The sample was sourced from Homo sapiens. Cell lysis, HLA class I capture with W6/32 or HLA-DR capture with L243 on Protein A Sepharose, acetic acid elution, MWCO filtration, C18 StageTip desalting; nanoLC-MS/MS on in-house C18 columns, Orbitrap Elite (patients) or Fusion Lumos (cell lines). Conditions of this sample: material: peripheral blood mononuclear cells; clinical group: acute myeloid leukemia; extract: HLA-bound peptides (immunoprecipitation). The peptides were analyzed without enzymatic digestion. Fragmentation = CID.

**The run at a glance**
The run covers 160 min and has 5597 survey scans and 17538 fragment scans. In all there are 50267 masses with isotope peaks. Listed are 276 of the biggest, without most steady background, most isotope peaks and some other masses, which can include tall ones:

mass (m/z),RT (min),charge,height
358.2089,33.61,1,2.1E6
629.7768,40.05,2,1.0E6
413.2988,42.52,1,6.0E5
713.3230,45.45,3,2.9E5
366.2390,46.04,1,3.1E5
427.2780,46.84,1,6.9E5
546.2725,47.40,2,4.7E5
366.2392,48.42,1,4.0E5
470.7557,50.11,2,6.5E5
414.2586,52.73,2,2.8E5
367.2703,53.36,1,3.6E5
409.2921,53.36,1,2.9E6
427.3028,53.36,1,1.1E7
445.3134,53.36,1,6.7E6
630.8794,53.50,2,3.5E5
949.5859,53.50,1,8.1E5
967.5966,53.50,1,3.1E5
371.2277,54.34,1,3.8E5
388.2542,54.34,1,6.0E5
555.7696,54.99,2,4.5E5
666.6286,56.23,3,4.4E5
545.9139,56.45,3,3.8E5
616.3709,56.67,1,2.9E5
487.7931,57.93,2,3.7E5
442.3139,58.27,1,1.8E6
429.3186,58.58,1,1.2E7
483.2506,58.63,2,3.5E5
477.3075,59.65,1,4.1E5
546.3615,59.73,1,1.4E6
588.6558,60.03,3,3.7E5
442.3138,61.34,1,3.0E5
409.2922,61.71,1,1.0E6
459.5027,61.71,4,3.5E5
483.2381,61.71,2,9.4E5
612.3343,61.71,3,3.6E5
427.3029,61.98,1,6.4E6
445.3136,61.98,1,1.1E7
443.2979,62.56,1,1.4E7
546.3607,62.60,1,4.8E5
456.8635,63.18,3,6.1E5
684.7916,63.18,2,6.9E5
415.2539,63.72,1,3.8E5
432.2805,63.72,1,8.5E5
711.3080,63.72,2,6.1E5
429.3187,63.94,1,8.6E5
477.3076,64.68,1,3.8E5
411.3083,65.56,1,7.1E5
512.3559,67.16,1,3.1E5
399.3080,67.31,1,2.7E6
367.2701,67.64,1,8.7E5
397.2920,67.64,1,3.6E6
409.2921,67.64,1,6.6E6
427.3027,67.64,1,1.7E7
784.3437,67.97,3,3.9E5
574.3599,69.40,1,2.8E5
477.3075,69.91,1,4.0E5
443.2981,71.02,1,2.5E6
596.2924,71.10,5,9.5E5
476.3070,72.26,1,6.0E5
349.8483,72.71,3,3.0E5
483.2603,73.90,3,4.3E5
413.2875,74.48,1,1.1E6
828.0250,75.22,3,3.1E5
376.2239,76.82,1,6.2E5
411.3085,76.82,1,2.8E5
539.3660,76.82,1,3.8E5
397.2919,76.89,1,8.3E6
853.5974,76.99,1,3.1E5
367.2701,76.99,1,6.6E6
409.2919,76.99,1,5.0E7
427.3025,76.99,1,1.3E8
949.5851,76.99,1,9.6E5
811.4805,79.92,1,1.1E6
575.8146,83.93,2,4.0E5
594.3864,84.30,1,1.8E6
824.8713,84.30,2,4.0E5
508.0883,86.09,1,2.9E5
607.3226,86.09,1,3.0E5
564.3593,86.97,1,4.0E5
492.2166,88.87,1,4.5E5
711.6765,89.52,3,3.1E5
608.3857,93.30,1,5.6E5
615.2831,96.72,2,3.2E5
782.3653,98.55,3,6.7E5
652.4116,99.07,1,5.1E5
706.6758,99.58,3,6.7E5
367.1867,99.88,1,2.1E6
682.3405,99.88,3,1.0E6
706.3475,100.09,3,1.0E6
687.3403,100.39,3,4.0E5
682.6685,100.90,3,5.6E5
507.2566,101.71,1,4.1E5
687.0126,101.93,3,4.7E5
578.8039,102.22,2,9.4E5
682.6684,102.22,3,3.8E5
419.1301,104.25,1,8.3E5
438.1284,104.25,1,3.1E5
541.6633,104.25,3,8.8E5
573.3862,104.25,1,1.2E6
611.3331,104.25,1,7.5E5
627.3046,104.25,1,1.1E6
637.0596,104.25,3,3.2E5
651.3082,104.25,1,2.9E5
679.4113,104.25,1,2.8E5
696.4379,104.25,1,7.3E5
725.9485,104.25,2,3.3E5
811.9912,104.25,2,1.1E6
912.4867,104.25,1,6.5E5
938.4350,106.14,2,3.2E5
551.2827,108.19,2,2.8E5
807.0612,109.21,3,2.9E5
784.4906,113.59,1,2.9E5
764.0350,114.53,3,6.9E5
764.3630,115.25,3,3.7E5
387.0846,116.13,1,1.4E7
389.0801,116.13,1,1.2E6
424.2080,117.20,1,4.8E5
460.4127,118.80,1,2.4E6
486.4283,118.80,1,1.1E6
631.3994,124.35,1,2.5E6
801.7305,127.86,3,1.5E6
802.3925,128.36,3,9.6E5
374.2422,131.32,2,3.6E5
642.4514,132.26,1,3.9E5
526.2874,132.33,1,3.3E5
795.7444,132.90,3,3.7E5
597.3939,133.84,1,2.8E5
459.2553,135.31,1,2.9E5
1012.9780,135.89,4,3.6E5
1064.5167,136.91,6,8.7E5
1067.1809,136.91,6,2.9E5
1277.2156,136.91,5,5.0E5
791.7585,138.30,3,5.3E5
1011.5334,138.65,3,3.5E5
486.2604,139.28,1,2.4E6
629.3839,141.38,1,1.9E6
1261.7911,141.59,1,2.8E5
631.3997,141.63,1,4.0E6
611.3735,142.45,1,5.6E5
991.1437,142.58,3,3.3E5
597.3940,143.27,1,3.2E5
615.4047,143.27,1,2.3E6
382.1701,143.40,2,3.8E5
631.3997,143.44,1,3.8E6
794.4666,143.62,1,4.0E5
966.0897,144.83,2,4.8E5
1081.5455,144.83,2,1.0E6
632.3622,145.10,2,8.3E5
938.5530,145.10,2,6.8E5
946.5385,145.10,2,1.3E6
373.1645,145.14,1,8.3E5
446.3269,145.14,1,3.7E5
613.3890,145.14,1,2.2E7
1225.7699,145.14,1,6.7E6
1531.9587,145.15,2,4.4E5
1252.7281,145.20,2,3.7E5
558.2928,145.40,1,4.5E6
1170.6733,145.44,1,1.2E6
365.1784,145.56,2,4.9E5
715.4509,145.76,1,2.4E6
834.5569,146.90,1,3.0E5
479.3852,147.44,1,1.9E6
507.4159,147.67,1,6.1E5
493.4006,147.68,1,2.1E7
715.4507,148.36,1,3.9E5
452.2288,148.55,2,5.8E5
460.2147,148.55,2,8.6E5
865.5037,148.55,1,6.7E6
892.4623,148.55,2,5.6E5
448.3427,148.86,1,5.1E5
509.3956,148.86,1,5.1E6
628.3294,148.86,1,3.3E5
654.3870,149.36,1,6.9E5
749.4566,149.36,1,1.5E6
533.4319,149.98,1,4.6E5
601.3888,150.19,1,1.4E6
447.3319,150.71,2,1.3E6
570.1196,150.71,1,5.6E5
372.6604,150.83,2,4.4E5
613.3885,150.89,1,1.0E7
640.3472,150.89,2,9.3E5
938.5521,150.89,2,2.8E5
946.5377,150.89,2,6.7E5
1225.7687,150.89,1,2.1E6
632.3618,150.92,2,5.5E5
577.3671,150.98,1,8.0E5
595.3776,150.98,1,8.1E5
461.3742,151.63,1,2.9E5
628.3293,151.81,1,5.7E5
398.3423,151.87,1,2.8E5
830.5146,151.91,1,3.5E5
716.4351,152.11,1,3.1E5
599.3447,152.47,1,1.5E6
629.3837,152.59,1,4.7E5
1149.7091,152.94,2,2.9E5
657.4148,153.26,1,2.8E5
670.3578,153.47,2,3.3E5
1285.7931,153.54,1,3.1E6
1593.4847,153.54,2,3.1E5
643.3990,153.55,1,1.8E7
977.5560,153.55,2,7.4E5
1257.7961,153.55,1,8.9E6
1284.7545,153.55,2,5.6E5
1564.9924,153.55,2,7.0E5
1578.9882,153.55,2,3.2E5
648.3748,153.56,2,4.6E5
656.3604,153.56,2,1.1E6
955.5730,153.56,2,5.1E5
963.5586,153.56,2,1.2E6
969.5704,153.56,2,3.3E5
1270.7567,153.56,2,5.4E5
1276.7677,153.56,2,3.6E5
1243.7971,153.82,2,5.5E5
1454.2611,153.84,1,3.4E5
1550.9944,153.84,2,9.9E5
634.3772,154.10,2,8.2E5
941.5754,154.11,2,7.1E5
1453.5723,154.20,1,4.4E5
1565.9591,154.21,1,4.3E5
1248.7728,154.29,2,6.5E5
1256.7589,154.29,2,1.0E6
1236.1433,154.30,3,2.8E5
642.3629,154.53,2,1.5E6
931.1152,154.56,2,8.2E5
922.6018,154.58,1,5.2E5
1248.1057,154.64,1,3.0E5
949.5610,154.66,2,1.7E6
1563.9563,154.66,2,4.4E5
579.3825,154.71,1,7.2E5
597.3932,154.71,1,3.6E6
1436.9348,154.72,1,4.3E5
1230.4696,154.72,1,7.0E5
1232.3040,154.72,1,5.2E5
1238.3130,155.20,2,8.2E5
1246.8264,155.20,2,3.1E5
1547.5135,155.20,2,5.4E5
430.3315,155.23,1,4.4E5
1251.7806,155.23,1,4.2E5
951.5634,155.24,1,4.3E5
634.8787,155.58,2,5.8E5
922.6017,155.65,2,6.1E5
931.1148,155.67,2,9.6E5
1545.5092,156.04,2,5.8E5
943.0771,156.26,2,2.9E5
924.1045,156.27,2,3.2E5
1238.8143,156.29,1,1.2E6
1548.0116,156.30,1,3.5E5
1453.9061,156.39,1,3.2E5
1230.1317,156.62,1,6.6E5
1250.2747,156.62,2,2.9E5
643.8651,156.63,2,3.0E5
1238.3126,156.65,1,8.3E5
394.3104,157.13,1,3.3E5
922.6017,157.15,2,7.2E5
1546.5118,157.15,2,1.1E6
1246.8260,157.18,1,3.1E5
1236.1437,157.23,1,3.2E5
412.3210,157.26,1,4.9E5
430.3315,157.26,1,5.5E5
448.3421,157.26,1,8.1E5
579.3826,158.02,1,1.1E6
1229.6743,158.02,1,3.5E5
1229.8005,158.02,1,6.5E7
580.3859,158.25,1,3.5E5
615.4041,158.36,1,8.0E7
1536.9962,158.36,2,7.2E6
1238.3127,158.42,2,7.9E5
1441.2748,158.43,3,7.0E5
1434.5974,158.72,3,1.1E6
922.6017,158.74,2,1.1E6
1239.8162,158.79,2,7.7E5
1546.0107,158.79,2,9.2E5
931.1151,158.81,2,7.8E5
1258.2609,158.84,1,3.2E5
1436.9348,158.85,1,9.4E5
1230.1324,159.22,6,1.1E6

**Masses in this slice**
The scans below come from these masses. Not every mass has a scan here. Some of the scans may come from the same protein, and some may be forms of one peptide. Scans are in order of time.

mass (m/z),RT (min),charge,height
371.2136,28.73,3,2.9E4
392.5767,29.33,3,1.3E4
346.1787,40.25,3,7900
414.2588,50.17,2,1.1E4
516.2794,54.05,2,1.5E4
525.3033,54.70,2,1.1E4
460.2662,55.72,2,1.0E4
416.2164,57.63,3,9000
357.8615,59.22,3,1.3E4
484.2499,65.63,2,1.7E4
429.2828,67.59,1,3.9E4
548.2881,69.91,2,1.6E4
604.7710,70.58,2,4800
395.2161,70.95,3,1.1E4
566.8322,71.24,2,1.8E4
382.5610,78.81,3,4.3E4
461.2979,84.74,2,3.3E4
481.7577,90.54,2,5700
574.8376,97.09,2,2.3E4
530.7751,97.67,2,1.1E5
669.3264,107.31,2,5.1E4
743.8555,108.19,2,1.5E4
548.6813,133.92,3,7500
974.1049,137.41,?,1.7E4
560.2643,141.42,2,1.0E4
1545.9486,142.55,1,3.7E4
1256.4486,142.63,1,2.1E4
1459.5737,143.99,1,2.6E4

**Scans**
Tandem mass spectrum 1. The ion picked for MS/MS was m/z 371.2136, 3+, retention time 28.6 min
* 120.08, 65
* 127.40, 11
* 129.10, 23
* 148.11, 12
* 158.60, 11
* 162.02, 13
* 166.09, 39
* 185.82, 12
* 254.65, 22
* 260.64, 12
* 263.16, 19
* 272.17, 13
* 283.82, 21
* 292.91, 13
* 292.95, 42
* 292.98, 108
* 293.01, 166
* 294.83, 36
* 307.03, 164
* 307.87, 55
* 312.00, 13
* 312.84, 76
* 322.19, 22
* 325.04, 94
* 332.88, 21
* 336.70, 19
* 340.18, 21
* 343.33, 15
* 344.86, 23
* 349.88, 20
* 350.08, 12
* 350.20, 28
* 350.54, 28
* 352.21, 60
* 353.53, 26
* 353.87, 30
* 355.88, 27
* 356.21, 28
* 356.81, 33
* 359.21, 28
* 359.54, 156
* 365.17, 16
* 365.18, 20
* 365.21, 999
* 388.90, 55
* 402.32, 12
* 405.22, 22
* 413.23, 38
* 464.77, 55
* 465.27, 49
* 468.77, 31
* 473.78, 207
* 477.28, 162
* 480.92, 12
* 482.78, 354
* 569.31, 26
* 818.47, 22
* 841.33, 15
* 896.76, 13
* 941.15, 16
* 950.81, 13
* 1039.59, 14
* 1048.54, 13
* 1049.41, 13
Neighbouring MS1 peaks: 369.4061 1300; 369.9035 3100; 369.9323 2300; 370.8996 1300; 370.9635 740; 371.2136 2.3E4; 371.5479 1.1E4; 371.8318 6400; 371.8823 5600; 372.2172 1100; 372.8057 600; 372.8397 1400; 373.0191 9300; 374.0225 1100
Candidates:
#1 GTKKQFQKF	secure
Interpreted peaks:
120.08 F immonium
166.09 y1
263.16 b5-H2O 2+
272.17 b5 2+
336.70 b6-H2O 2+
352.21 y8 3+
365.21 precursor-H2O 3+
413.23 y6 2+
464.77 b8-H2O 2+
465.27 b8-NH3 2+
468.77 y7-NH3 2+
473.78 b8 2+
477.28 y7 2+
569.31 y4

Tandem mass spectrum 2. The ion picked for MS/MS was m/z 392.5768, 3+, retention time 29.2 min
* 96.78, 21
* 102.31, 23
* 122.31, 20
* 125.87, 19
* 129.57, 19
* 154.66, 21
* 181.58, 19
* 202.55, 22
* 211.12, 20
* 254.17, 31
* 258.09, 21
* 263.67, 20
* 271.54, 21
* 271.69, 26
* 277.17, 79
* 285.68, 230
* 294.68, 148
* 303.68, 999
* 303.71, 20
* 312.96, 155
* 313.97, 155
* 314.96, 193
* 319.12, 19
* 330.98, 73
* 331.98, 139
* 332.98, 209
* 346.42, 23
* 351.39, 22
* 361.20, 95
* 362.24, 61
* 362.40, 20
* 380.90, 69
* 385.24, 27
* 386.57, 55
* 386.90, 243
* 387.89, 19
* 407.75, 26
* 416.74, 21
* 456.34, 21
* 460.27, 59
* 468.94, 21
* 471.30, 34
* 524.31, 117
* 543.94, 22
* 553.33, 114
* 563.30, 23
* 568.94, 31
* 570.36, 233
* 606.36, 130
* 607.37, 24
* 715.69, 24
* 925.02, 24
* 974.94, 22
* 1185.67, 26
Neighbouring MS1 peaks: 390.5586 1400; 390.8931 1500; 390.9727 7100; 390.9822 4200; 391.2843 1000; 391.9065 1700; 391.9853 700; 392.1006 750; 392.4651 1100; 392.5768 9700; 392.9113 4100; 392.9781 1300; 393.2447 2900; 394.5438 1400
Candidates:
#1 KKVVDPFSKK	secure
Interpreted peaks:
277.17 b5-NH3 2+
285.68 b5 2+
294.68 y5-H2O 2+
303.68 y5 2+
361.20 y6 2+
362.24 y3
386.57 precursor-H2O 3+
386.90 precursor-NH3 3+
407.75 b7 2+
460.27 y8 2+
524.31 y9 2+
553.33 b5-NH3
570.36 b5
606.36 y5

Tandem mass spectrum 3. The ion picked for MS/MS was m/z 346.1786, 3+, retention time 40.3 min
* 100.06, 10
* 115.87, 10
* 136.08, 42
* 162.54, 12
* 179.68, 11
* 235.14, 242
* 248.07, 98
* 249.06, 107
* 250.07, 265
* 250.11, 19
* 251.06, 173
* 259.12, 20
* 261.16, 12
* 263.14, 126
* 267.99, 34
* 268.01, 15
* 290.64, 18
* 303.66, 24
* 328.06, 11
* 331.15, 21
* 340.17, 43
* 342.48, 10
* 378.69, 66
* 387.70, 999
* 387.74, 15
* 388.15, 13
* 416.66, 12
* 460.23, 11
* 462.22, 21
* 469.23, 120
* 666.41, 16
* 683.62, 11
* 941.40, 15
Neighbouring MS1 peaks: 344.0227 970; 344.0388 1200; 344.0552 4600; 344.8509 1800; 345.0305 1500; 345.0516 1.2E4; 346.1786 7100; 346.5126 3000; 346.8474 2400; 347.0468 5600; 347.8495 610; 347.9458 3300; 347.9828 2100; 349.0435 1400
Candidates:
#1 VYPNGSRFP	favoured
#2 VYPPHSHSI	outside chance
Different peptides fit this precursor.
Interpreted peaks for the leading candidate:
136.08 Y immonium
235.14 a2
263.14 b2
340.17 precursor-H2O 3+
378.69 b7-H2O 2+
387.70 b7 2+
460.23 y8-H2O 2+
469.23 y8 2+

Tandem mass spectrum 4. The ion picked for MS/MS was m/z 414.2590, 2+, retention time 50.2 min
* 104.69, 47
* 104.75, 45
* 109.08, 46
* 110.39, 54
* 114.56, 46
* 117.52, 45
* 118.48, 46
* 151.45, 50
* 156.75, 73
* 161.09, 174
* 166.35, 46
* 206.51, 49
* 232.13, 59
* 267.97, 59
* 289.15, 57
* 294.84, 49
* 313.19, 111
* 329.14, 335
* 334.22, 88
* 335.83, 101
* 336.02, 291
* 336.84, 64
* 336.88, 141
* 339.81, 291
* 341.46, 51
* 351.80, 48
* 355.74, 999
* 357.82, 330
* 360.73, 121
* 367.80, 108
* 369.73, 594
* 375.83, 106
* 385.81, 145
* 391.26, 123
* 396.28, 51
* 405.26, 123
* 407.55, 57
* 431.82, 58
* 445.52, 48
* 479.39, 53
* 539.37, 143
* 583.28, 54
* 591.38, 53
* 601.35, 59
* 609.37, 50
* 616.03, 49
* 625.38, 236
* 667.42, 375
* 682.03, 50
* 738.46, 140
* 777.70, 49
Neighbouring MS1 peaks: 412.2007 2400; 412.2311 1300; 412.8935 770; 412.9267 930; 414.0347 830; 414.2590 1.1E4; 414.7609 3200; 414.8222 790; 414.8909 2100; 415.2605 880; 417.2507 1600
Candidates:
#1 LLRGVGAAA	probable
Interpreted peaks:
161.09 y2
232.13 y3
289.15 y4
334.22 b7 2+
360.73 b8-H2O 2+
369.73 b8 2+
405.26 precursor-H2O 2+
539.37 b5
601.35 y7
667.42 b7
738.46 b8

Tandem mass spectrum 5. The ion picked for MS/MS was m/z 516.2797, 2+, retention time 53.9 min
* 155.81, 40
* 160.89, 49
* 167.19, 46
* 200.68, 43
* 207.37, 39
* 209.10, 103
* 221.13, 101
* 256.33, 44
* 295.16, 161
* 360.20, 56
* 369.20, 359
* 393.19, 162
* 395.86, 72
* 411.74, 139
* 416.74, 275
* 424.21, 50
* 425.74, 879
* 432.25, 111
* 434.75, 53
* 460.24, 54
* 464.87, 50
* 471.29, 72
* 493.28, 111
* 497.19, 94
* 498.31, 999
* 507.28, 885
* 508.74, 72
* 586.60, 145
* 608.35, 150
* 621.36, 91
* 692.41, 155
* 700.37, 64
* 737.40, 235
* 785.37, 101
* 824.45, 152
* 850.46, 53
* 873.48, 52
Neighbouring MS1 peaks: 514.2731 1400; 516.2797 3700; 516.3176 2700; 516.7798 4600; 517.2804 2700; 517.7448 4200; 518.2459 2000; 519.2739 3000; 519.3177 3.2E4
Candidates:
#1 GTAKIHELY	secure
Interpreted peaks:
295.16 y2
360.20 b7-H2O 2+
369.20 b7 2+
416.74 b8-H2O 2+
424.21 y3
425.74 b8 2+
471.29 b5
493.28 IHEL internal
507.28 precursor-H2O 2+
608.35 b6
737.40 b7
850.46 b8
873.48 y7

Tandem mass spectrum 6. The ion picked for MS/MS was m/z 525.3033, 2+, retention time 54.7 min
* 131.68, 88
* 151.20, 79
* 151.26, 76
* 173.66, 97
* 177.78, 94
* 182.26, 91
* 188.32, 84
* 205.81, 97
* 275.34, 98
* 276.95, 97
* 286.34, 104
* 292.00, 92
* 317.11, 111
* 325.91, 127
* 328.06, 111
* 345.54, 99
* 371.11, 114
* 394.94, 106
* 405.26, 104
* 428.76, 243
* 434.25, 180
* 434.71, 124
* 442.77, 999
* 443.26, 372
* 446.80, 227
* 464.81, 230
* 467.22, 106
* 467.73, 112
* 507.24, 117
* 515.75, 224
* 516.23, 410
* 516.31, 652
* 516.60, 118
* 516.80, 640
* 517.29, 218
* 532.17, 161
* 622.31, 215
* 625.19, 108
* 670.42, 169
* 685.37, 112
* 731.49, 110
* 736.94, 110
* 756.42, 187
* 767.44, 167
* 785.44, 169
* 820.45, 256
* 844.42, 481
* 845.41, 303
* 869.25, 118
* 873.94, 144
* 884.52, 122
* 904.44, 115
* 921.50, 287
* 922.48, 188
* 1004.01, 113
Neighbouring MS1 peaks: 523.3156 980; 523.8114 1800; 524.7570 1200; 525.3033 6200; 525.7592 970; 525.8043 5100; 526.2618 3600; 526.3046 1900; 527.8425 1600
Candidates:
#1 KTVVNKDVF	secure
Interpreted peaks:
434.25 b8-NH3 2+
442.77 b8 2+
622.31 y5
670.42 b6
767.44 b7-H2O
785.44 b7
820.45 y7
884.52 b8
921.50 y8

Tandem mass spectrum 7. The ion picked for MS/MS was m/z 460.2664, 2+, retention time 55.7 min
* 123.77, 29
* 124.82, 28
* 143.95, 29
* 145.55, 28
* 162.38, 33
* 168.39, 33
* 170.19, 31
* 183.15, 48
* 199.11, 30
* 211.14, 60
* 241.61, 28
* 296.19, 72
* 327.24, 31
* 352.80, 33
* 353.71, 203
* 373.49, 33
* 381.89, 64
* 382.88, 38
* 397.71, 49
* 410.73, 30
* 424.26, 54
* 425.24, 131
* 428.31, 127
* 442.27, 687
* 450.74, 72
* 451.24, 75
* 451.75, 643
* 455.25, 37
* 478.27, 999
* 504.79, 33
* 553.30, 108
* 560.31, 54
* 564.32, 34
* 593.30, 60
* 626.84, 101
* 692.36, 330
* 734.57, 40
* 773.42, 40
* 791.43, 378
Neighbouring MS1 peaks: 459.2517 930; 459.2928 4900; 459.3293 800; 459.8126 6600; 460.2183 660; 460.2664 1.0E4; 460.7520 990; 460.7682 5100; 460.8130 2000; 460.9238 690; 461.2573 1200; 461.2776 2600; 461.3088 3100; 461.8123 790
Candidates:
#1 KVVDPFSK	secure
Interpreted peaks:
211.14 b2-NH3
327.24 b3
424.26 b4-H2O
425.24 b4-NH3
442.27 b4
451.75 precursor-NH3 2+
478.27 y4
593.30 y5
692.36 y6
773.42 b7
791.43 y7

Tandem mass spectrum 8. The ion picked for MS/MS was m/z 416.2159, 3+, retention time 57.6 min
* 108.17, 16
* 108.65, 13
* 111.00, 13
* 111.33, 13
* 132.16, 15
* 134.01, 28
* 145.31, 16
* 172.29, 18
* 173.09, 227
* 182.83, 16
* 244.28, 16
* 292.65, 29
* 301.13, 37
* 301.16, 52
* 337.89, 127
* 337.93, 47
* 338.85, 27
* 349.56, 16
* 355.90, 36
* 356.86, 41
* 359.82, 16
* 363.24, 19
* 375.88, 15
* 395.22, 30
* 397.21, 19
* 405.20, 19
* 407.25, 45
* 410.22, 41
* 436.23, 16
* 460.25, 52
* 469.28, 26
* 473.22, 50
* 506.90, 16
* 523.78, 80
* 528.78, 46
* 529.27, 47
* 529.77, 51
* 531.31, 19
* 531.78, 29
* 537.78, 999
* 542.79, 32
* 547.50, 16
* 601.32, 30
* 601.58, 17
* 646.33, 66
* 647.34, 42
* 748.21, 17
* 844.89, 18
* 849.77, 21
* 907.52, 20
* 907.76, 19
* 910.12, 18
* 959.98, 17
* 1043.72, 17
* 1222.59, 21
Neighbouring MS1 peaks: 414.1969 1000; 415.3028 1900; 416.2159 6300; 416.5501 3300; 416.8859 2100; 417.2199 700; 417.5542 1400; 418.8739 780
Candidates:
#1 RINFDKYHPG	probable
Interpreted peaks:
173.09 y2
292.65 y5-NH3 2+
301.13 YH internal
301.16 y5 2+
410.22 precursor-H2O 3+
460.25 b7-H2O 2+
473.22 y4
528.78 b8-H2O 2+
529.27 b8-NH3 2+
529.77 b8-NH3 2+ 13C
531.31 b4
537.78 b8 2+
601.32 y5
646.33 b5

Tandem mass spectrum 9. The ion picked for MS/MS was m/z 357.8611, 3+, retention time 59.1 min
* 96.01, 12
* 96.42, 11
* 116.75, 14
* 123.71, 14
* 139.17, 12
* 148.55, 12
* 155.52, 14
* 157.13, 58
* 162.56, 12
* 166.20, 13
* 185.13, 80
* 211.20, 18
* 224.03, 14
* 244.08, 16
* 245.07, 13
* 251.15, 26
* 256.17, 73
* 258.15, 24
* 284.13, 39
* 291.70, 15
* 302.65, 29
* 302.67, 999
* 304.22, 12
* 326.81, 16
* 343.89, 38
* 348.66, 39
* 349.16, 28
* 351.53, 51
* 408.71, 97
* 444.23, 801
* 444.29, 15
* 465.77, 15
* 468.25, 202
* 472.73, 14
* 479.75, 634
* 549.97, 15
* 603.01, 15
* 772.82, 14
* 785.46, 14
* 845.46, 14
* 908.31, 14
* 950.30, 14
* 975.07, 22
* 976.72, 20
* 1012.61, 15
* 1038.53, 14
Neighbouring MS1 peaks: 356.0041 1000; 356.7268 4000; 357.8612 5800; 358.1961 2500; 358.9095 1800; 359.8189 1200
Candidates:
#1 IAAPDSRRW	secure
Interpreted peaks:
157.13 a2
185.13 b2
256.17 b3
284.13 APD internal
302.67 y4 2+
408.71 y6 2+
444.23 y7 2+
468.25 b5
479.75 y8 2+

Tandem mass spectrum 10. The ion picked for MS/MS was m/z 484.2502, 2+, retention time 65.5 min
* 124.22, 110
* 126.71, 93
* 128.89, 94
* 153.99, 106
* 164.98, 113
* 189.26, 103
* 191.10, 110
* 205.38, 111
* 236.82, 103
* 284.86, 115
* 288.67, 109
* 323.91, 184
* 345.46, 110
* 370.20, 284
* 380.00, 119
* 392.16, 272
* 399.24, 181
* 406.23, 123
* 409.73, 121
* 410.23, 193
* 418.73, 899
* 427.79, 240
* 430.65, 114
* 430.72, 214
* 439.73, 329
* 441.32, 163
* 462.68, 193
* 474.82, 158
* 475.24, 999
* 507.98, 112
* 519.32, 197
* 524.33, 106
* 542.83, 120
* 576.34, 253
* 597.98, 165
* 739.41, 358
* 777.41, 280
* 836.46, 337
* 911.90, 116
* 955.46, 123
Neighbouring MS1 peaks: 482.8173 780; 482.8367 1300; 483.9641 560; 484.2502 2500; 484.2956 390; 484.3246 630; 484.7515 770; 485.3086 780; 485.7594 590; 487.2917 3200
Candidates:
#1 MPYGLSKTA	secure
Interpreted peaks:
191.10 y2
288.67 y6 2+
370.20 y7 2+
392.16 b3
406.23 y4
409.73 y8-H2O 2+
410.23 y8-NH3 2+
418.73 y8 2+
430.72 b8-H2O 2+
439.73 b8 2+
475.24 precursor-H2O 2+
519.32 y5
576.34 y6
739.41 y7
777.41 b7
836.46 y8

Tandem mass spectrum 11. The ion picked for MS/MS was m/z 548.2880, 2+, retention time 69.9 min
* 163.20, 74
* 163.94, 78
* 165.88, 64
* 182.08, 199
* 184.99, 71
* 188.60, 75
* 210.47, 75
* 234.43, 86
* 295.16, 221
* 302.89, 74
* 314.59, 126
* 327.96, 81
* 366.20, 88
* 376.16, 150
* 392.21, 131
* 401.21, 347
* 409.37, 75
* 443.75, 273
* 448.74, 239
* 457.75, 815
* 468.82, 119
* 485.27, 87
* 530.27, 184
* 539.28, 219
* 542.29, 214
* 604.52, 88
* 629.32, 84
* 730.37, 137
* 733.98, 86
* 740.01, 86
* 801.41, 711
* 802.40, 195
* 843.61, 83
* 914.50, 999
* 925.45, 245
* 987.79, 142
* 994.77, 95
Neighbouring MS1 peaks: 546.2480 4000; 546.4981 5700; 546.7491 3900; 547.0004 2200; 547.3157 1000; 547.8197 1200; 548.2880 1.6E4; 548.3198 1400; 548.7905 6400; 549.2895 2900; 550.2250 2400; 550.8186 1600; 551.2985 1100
Candidates:
#1 GLDKAGSTALY	secure
Interpreted peaks:
295.16 y2
366.20 y3
392.21 b9-H2O 2+
401.21 b9 2+
448.74 b10-H2O 2+
457.75 b10 2+
485.27 b5
539.28 precursor-H2O 2+
542.29 b6
629.32 b7
730.37 b8
801.41 b9
914.50 b10
925.45 y9

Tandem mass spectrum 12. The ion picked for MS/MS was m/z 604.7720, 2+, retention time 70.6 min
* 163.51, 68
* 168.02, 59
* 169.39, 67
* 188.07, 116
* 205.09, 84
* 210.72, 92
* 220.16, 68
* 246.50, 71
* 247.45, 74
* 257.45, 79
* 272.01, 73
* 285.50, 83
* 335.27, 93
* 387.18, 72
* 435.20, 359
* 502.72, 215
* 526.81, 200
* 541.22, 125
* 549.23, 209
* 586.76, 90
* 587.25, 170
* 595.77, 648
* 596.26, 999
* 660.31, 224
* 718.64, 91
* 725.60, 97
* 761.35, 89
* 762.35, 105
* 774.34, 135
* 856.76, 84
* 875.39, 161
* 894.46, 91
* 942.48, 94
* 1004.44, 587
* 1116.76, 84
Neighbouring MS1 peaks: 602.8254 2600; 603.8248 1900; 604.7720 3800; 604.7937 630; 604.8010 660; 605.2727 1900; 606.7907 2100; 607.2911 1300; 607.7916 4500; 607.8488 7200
Candidates:
#1 RYDPQTNEW	secure
Interpreted peaks:
205.09 y1
435.20 b3
502.72 b8 2+
549.23 y4
595.77 precursor-H2O 2+
596.26 precursor-NH3 2+
660.31 b5
761.35 b6
774.34 y6
875.39 b7
1004.44 b8

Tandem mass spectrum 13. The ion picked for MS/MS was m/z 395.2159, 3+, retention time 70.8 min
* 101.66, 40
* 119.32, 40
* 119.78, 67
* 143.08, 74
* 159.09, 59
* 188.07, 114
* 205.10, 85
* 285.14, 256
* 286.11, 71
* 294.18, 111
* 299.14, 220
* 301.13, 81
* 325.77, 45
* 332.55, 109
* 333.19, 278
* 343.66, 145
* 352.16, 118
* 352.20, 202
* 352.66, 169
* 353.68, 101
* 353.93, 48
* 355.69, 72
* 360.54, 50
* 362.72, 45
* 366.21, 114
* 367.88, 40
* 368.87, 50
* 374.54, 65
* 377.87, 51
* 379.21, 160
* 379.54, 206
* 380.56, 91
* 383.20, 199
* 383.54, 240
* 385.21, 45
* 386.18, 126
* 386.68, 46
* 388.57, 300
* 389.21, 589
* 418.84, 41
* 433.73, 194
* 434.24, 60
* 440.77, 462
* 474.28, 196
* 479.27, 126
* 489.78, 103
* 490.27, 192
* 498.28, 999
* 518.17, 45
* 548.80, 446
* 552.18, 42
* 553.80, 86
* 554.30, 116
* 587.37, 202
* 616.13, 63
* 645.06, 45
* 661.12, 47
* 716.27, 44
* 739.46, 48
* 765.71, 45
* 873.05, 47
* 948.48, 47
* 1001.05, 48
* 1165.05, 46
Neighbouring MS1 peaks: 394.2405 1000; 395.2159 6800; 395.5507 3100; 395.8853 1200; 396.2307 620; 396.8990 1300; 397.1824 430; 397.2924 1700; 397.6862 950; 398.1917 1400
Candidates:
#1 STDRHIRLW	probable
Interpreted peaks:
159.09 W immonium
205.10 y1
286.11 b3-H2O
294.18 y4 2+
299.14 b5 2+
355.69 b6 2+
362.72 y5 2+
366.21 y8 3+
389.21 precursor-H2O 3+
433.73 b7 2+
440.77 y6 2+
474.28 y3
489.78 y7-NH3 2+
490.27 b8 2+
498.28 y7 2+
548.80 y8 2+
587.37 y4

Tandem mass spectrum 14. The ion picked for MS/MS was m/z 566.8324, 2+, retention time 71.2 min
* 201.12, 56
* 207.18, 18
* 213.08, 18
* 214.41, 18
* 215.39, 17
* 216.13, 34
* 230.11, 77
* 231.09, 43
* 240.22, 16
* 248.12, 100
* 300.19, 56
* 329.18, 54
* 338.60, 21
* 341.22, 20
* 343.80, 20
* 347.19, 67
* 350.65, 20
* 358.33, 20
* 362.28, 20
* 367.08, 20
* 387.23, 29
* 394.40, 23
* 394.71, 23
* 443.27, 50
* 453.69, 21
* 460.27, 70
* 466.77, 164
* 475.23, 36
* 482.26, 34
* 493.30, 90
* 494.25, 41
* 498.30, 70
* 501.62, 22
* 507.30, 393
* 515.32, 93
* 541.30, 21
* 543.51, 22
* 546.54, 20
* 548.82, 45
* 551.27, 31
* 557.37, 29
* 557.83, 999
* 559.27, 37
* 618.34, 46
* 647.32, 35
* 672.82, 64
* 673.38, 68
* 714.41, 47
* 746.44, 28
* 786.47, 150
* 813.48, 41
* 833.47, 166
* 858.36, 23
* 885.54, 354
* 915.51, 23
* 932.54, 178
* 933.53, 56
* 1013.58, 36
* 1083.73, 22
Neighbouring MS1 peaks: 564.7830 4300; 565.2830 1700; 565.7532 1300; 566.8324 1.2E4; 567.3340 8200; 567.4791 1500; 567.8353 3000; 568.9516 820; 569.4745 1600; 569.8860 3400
Candidates:
#1 SLVSKGTLVQT	secure
Interpreted peaks:
230.11 y2-H2O
231.09 y2-NH3
248.12 y2
300.19 b3
329.18 y3-H2O
341.22 LVQ internal
347.19 y3
387.23 b4
443.27 b9 2+
460.27 y4
466.77 y9 2+
498.30 b5-NH3
507.30 b10 2+
515.32 b5
557.83 precursor-H2O 2+
618.34 y6
673.38 b7
746.44 y7
786.47 b8
833.47 y8
885.54 b9
915.51 y9-NH3
932.54 y9

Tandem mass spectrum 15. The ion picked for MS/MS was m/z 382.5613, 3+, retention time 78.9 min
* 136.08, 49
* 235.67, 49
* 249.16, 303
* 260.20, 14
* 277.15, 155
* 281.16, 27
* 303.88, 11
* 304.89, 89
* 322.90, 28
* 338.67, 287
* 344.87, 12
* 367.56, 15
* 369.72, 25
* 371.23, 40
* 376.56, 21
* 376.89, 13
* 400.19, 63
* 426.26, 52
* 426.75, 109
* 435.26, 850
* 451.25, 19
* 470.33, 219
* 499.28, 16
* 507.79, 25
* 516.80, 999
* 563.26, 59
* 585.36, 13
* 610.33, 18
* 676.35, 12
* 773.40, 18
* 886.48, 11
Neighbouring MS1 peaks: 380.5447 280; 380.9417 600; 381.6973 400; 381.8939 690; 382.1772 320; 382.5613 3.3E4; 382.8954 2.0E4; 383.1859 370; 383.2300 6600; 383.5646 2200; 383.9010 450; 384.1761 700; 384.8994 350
Candidates:
#1 IYQRDPLKL	secure
Interpreted peaks:
136.08 Y immonium
235.67 y4 2+
249.16 a2
260.20 y2
277.15 b2
281.16 b4 2+
338.67 b5 2+
344.87 y8 3+
371.23 y6 2+
376.56 precursor-H2O 3+
376.89 precursor-NH3 3+
400.19 QRD internal
426.26 y7-H2O 2+
426.75 y7-NH3 2+
435.26 y7 2+
470.33 y4
499.28 b8-NH3 2+
507.79 b8 2+
516.80 y8 2+
563.26 YQRD internal
585.36 y5
676.35 b5
773.40 b6
886.48 b7

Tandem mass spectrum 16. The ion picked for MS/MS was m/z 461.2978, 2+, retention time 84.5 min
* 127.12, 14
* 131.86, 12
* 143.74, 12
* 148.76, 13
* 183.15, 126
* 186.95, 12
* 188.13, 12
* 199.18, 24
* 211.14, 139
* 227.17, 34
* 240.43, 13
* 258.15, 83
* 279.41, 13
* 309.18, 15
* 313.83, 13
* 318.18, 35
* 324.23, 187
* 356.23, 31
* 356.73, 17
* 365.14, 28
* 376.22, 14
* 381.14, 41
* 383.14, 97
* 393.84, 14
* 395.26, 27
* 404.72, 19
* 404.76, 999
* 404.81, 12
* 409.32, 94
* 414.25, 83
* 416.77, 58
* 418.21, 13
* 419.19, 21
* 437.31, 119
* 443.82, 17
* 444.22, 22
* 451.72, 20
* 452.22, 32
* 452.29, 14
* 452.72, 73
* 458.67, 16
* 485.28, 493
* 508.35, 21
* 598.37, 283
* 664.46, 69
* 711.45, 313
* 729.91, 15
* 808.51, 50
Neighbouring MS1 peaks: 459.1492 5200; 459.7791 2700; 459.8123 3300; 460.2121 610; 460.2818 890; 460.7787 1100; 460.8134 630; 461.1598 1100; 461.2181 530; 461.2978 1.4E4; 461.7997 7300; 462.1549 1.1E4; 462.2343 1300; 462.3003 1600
Candidates:
#1 LPLLARPAA	probable
Interpreted peaks:
183.15 a2
199.18 LL-CO internal
211.14 b2
227.17 LL internal
258.15 y3
324.23 b3
356.23 y7 2+
395.26 PLLA internal
404.76 y8 2+
409.32 a4
414.25 y4
416.77 b8 2+
437.31 b4
452.29 precursor-H2O 2+
485.28 y5
508.35 b5
598.37 y6
711.45 y7

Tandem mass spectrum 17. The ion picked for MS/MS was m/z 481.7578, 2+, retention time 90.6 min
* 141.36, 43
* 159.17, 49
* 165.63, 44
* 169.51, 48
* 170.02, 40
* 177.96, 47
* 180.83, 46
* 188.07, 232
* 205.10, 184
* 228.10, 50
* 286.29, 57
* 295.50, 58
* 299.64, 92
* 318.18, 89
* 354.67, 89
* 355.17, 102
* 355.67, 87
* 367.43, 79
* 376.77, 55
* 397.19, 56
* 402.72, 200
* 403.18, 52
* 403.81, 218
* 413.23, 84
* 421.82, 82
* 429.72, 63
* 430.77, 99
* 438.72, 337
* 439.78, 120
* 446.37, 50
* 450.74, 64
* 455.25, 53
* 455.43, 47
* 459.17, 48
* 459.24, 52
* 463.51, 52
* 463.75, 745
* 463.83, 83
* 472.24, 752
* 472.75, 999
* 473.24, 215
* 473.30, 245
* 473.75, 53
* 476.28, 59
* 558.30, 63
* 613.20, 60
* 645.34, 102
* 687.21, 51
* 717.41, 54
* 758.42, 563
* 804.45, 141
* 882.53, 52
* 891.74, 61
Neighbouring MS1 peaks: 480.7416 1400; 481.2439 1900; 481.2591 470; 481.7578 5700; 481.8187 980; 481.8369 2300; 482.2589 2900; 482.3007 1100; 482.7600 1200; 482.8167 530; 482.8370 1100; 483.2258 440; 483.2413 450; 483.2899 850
Candidates:
#1 GTSGRVSLW	secure
Interpreted peaks:
205.10 y1
228.10 b3-H2O
318.18 y2
402.72 y7 2+
459.24 b5
472.75 precursor-H2O 2+
473.24 precursor-NH3 2+
558.30 b6
645.34 b7
717.41 y6
758.42 b8
804.45 y7

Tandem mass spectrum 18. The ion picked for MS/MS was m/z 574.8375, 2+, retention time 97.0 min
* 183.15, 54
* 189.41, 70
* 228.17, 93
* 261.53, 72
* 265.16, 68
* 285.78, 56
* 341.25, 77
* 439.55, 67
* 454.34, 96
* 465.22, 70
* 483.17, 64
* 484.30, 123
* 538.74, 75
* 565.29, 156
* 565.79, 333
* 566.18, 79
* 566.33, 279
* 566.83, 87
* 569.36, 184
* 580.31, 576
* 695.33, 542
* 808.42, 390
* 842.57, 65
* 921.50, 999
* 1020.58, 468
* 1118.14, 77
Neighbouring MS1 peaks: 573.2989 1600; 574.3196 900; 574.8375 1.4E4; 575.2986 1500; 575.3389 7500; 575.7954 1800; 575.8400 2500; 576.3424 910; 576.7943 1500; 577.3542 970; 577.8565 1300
Candidates:
#1 KVLIDIREY	secure
Interpreted peaks:
228.17 b2
341.25 b3
454.34 b4
484.30 b8 2+
566.33 precursor-NH3 2+
569.36 b5
580.31 y4
695.33 y5
808.42 y6
921.50 y7
1020.58 y8

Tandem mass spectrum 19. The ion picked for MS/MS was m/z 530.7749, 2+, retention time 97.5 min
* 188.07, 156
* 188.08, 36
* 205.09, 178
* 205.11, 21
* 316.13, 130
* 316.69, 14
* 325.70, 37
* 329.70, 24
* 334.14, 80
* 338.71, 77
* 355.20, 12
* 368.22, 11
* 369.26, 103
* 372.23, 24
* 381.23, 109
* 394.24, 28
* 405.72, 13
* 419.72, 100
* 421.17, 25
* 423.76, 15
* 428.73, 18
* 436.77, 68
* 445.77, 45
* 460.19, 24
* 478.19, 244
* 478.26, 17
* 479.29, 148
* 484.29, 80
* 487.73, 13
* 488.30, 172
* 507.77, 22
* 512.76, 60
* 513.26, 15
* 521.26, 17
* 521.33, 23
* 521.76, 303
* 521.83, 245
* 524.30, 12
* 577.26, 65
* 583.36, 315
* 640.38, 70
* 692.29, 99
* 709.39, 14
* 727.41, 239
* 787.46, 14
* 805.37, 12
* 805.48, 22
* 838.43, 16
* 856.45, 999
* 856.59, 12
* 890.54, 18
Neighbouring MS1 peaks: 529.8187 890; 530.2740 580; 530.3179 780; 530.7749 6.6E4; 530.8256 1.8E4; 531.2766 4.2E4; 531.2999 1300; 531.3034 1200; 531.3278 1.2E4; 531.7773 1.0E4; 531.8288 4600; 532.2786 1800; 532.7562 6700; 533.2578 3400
Candidates:
#1 RVIDVGSEW	secure
Interpreted peaks:
316.13 y2-H2O
334.14 y2
355.20 b7-H2O 2+
369.26 b3
419.72 b8-H2O 2+
421.17 y3
428.73 b8 2+
460.19 y4-H2O
478.19 y4
484.29 b4
577.26 y5
583.36 b5
640.38 b6
692.29 y6
727.41 b7
805.37 y7
856.45 b8

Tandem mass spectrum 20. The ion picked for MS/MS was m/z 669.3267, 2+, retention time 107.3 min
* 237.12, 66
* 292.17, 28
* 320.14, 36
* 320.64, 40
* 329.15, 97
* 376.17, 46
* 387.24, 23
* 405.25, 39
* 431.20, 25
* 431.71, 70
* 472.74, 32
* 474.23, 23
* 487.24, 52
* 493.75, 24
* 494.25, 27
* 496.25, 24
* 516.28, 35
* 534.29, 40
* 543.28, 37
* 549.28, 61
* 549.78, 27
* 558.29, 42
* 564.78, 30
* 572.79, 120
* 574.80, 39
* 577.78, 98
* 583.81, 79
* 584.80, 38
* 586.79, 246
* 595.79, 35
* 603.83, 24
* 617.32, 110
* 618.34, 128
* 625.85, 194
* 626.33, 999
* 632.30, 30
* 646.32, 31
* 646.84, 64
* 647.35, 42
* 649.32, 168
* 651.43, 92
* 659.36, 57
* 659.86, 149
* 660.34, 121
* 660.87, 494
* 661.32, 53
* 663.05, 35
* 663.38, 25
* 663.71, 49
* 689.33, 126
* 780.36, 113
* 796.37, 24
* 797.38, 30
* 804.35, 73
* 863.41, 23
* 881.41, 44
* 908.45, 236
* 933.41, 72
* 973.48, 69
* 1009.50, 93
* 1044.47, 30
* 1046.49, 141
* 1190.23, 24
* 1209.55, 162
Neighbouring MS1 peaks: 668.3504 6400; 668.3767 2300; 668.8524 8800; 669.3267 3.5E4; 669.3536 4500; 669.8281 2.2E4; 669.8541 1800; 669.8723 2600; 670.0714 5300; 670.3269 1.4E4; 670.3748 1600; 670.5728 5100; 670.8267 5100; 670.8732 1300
Candidates:
#1 KYLEDMKTYF	secure
Interpreted peaks:
292.17 b2
329.15 y2
387.24 b3-H2O
405.25 b3
496.25 b8-H2O 2+
516.28 b4-H2O
534.29 b4
558.29 y4
577.78 b9-H2O 2+
586.79 b9 2+
649.32 b5
689.33 y5
780.36 b6
908.45 b7
933.41 y7
1009.50 b8
1046.49 y8
1209.55 y9

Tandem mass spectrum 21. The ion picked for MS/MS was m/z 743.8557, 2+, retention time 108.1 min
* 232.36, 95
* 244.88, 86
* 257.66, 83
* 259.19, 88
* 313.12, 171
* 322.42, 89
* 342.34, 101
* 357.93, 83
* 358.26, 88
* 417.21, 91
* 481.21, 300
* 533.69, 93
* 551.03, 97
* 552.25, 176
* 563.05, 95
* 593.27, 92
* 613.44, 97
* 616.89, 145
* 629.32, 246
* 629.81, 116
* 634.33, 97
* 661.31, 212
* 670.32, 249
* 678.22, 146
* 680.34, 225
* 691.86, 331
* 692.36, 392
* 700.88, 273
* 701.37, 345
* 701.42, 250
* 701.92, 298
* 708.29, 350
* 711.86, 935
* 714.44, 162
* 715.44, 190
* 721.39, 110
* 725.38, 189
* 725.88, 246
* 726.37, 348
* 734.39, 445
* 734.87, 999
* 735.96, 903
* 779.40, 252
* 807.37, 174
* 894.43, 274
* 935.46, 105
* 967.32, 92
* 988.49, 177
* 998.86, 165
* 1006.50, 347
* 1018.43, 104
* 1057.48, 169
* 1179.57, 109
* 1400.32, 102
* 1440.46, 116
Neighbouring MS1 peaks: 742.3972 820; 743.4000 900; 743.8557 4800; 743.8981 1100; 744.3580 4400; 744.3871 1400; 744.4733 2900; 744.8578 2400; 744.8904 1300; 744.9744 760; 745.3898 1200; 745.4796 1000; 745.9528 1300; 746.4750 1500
Candidates:
#1 KDWYDVKAPAM[Oxidation]F	secure
Interpreted peaks:
313.12 y2
417.21 y4-CH4SO
481.21 y4
552.25 y5
593.27 b4
661.31 b11 2+
680.34 y6
708.29 b5
711.86 precursor-CH4SO 2+
779.40 y7
807.37 b6
894.43 y8
935.46 b7
988.49 b8-H2O
1006.50 b8
1057.48 y9
1179.57 y10-CH4SO

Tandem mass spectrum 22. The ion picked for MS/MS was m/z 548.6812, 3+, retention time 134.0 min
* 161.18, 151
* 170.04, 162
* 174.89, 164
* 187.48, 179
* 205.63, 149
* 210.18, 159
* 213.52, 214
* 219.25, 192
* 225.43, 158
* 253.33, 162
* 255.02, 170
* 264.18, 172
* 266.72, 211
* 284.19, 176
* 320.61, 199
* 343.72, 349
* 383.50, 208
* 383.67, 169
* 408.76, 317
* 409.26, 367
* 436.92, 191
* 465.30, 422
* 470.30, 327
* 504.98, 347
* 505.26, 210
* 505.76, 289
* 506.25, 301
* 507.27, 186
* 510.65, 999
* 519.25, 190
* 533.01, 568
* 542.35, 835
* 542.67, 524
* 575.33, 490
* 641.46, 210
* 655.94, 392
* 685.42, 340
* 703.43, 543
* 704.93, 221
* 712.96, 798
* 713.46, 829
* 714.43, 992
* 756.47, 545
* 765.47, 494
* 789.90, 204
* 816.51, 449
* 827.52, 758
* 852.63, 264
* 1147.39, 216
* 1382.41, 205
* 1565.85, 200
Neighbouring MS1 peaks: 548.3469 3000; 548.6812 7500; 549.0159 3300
Candidates: unidentified

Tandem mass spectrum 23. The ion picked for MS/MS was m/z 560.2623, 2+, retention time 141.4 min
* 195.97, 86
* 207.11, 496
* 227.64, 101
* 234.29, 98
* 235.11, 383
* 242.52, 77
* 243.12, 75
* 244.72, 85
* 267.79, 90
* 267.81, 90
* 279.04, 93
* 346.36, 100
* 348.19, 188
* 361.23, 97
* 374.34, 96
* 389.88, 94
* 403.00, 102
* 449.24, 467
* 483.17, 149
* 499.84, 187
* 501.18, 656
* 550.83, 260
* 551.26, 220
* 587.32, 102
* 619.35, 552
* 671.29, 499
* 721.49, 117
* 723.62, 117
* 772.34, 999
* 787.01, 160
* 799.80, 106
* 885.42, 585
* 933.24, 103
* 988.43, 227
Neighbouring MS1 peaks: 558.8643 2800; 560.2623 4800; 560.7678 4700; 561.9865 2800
Candidates:
#1 SFLTM[Oxidation]GYVW	probable
Interpreted peaks:
207.11 a2
235.11 b2
348.19 b3
449.24 b4
551.26 precursor-H2O 2+
671.29 y5
772.34 y6
885.42 y7

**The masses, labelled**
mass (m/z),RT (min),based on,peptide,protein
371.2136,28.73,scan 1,GTKKQFQKF,RPS11
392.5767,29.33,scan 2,KKVVDPFSKK,RPS3A
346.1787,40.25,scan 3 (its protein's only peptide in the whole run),VYPNGSRFP (uncertain),"FUT6, if the peptide is right (rests on one peptide)"
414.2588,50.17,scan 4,LLRGVGAAA,TLN1
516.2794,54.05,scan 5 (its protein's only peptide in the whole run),GTAKIHELY,MARCHF6 (rests on one peptide)
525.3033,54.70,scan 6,KTVVNKDVF,RPL27
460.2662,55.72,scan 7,KVVDPFSK,RPS3A
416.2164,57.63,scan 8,RINFDKYHPG,RPL27A
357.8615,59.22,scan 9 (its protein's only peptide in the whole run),IAAPDSRRW,MPZL1 (rests on one peptide)
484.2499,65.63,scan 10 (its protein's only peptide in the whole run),MPYGLSKTA,ARID4A (rests on one peptide)
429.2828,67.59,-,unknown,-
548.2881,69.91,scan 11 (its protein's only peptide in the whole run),GLDKAGSTALY,OSTF1 (rests on one peptide)
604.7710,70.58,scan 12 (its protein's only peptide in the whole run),RYDPQTNEW,KLHL20 (rests on one peptide)
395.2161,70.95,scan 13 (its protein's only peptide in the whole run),STDRHIRLW,WDR12 (rests on one peptide)
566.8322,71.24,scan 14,SLVSKGTLVQT,H1-2 (or a close relative)
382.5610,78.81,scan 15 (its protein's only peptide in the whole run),IYQRDPLKL,STAT6 (rests on one peptide)
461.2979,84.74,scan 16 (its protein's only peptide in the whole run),LPLLARPAA,TXNDC5 (rests on one peptide)
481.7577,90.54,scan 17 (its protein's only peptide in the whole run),GTSGRVSLW,VPS13B (rests on one peptide)
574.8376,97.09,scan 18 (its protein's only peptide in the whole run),KVLIDIREY,SUB1 (rests on one peptide)
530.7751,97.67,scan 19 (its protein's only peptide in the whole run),RVIDVGSEW,GTF2B (rests on one peptide)
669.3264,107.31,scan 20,KYLEDMKTYF,SERPINB10
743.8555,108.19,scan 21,KDWYDVKAPAM[Oxidation]F,RPS3A
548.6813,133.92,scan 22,unknown,-
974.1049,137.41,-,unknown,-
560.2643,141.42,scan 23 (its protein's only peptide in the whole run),SFLTM[Oxidation]GYVW,IDO2 (rests on one peptide)
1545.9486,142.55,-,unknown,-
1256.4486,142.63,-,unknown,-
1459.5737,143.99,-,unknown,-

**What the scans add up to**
- Scans 2, 7 and 21: 3 peptides of Small ribosomal subunit protein eS1 (RPS3A, P61247). These scans cover residues 19-39 of its 264 residues.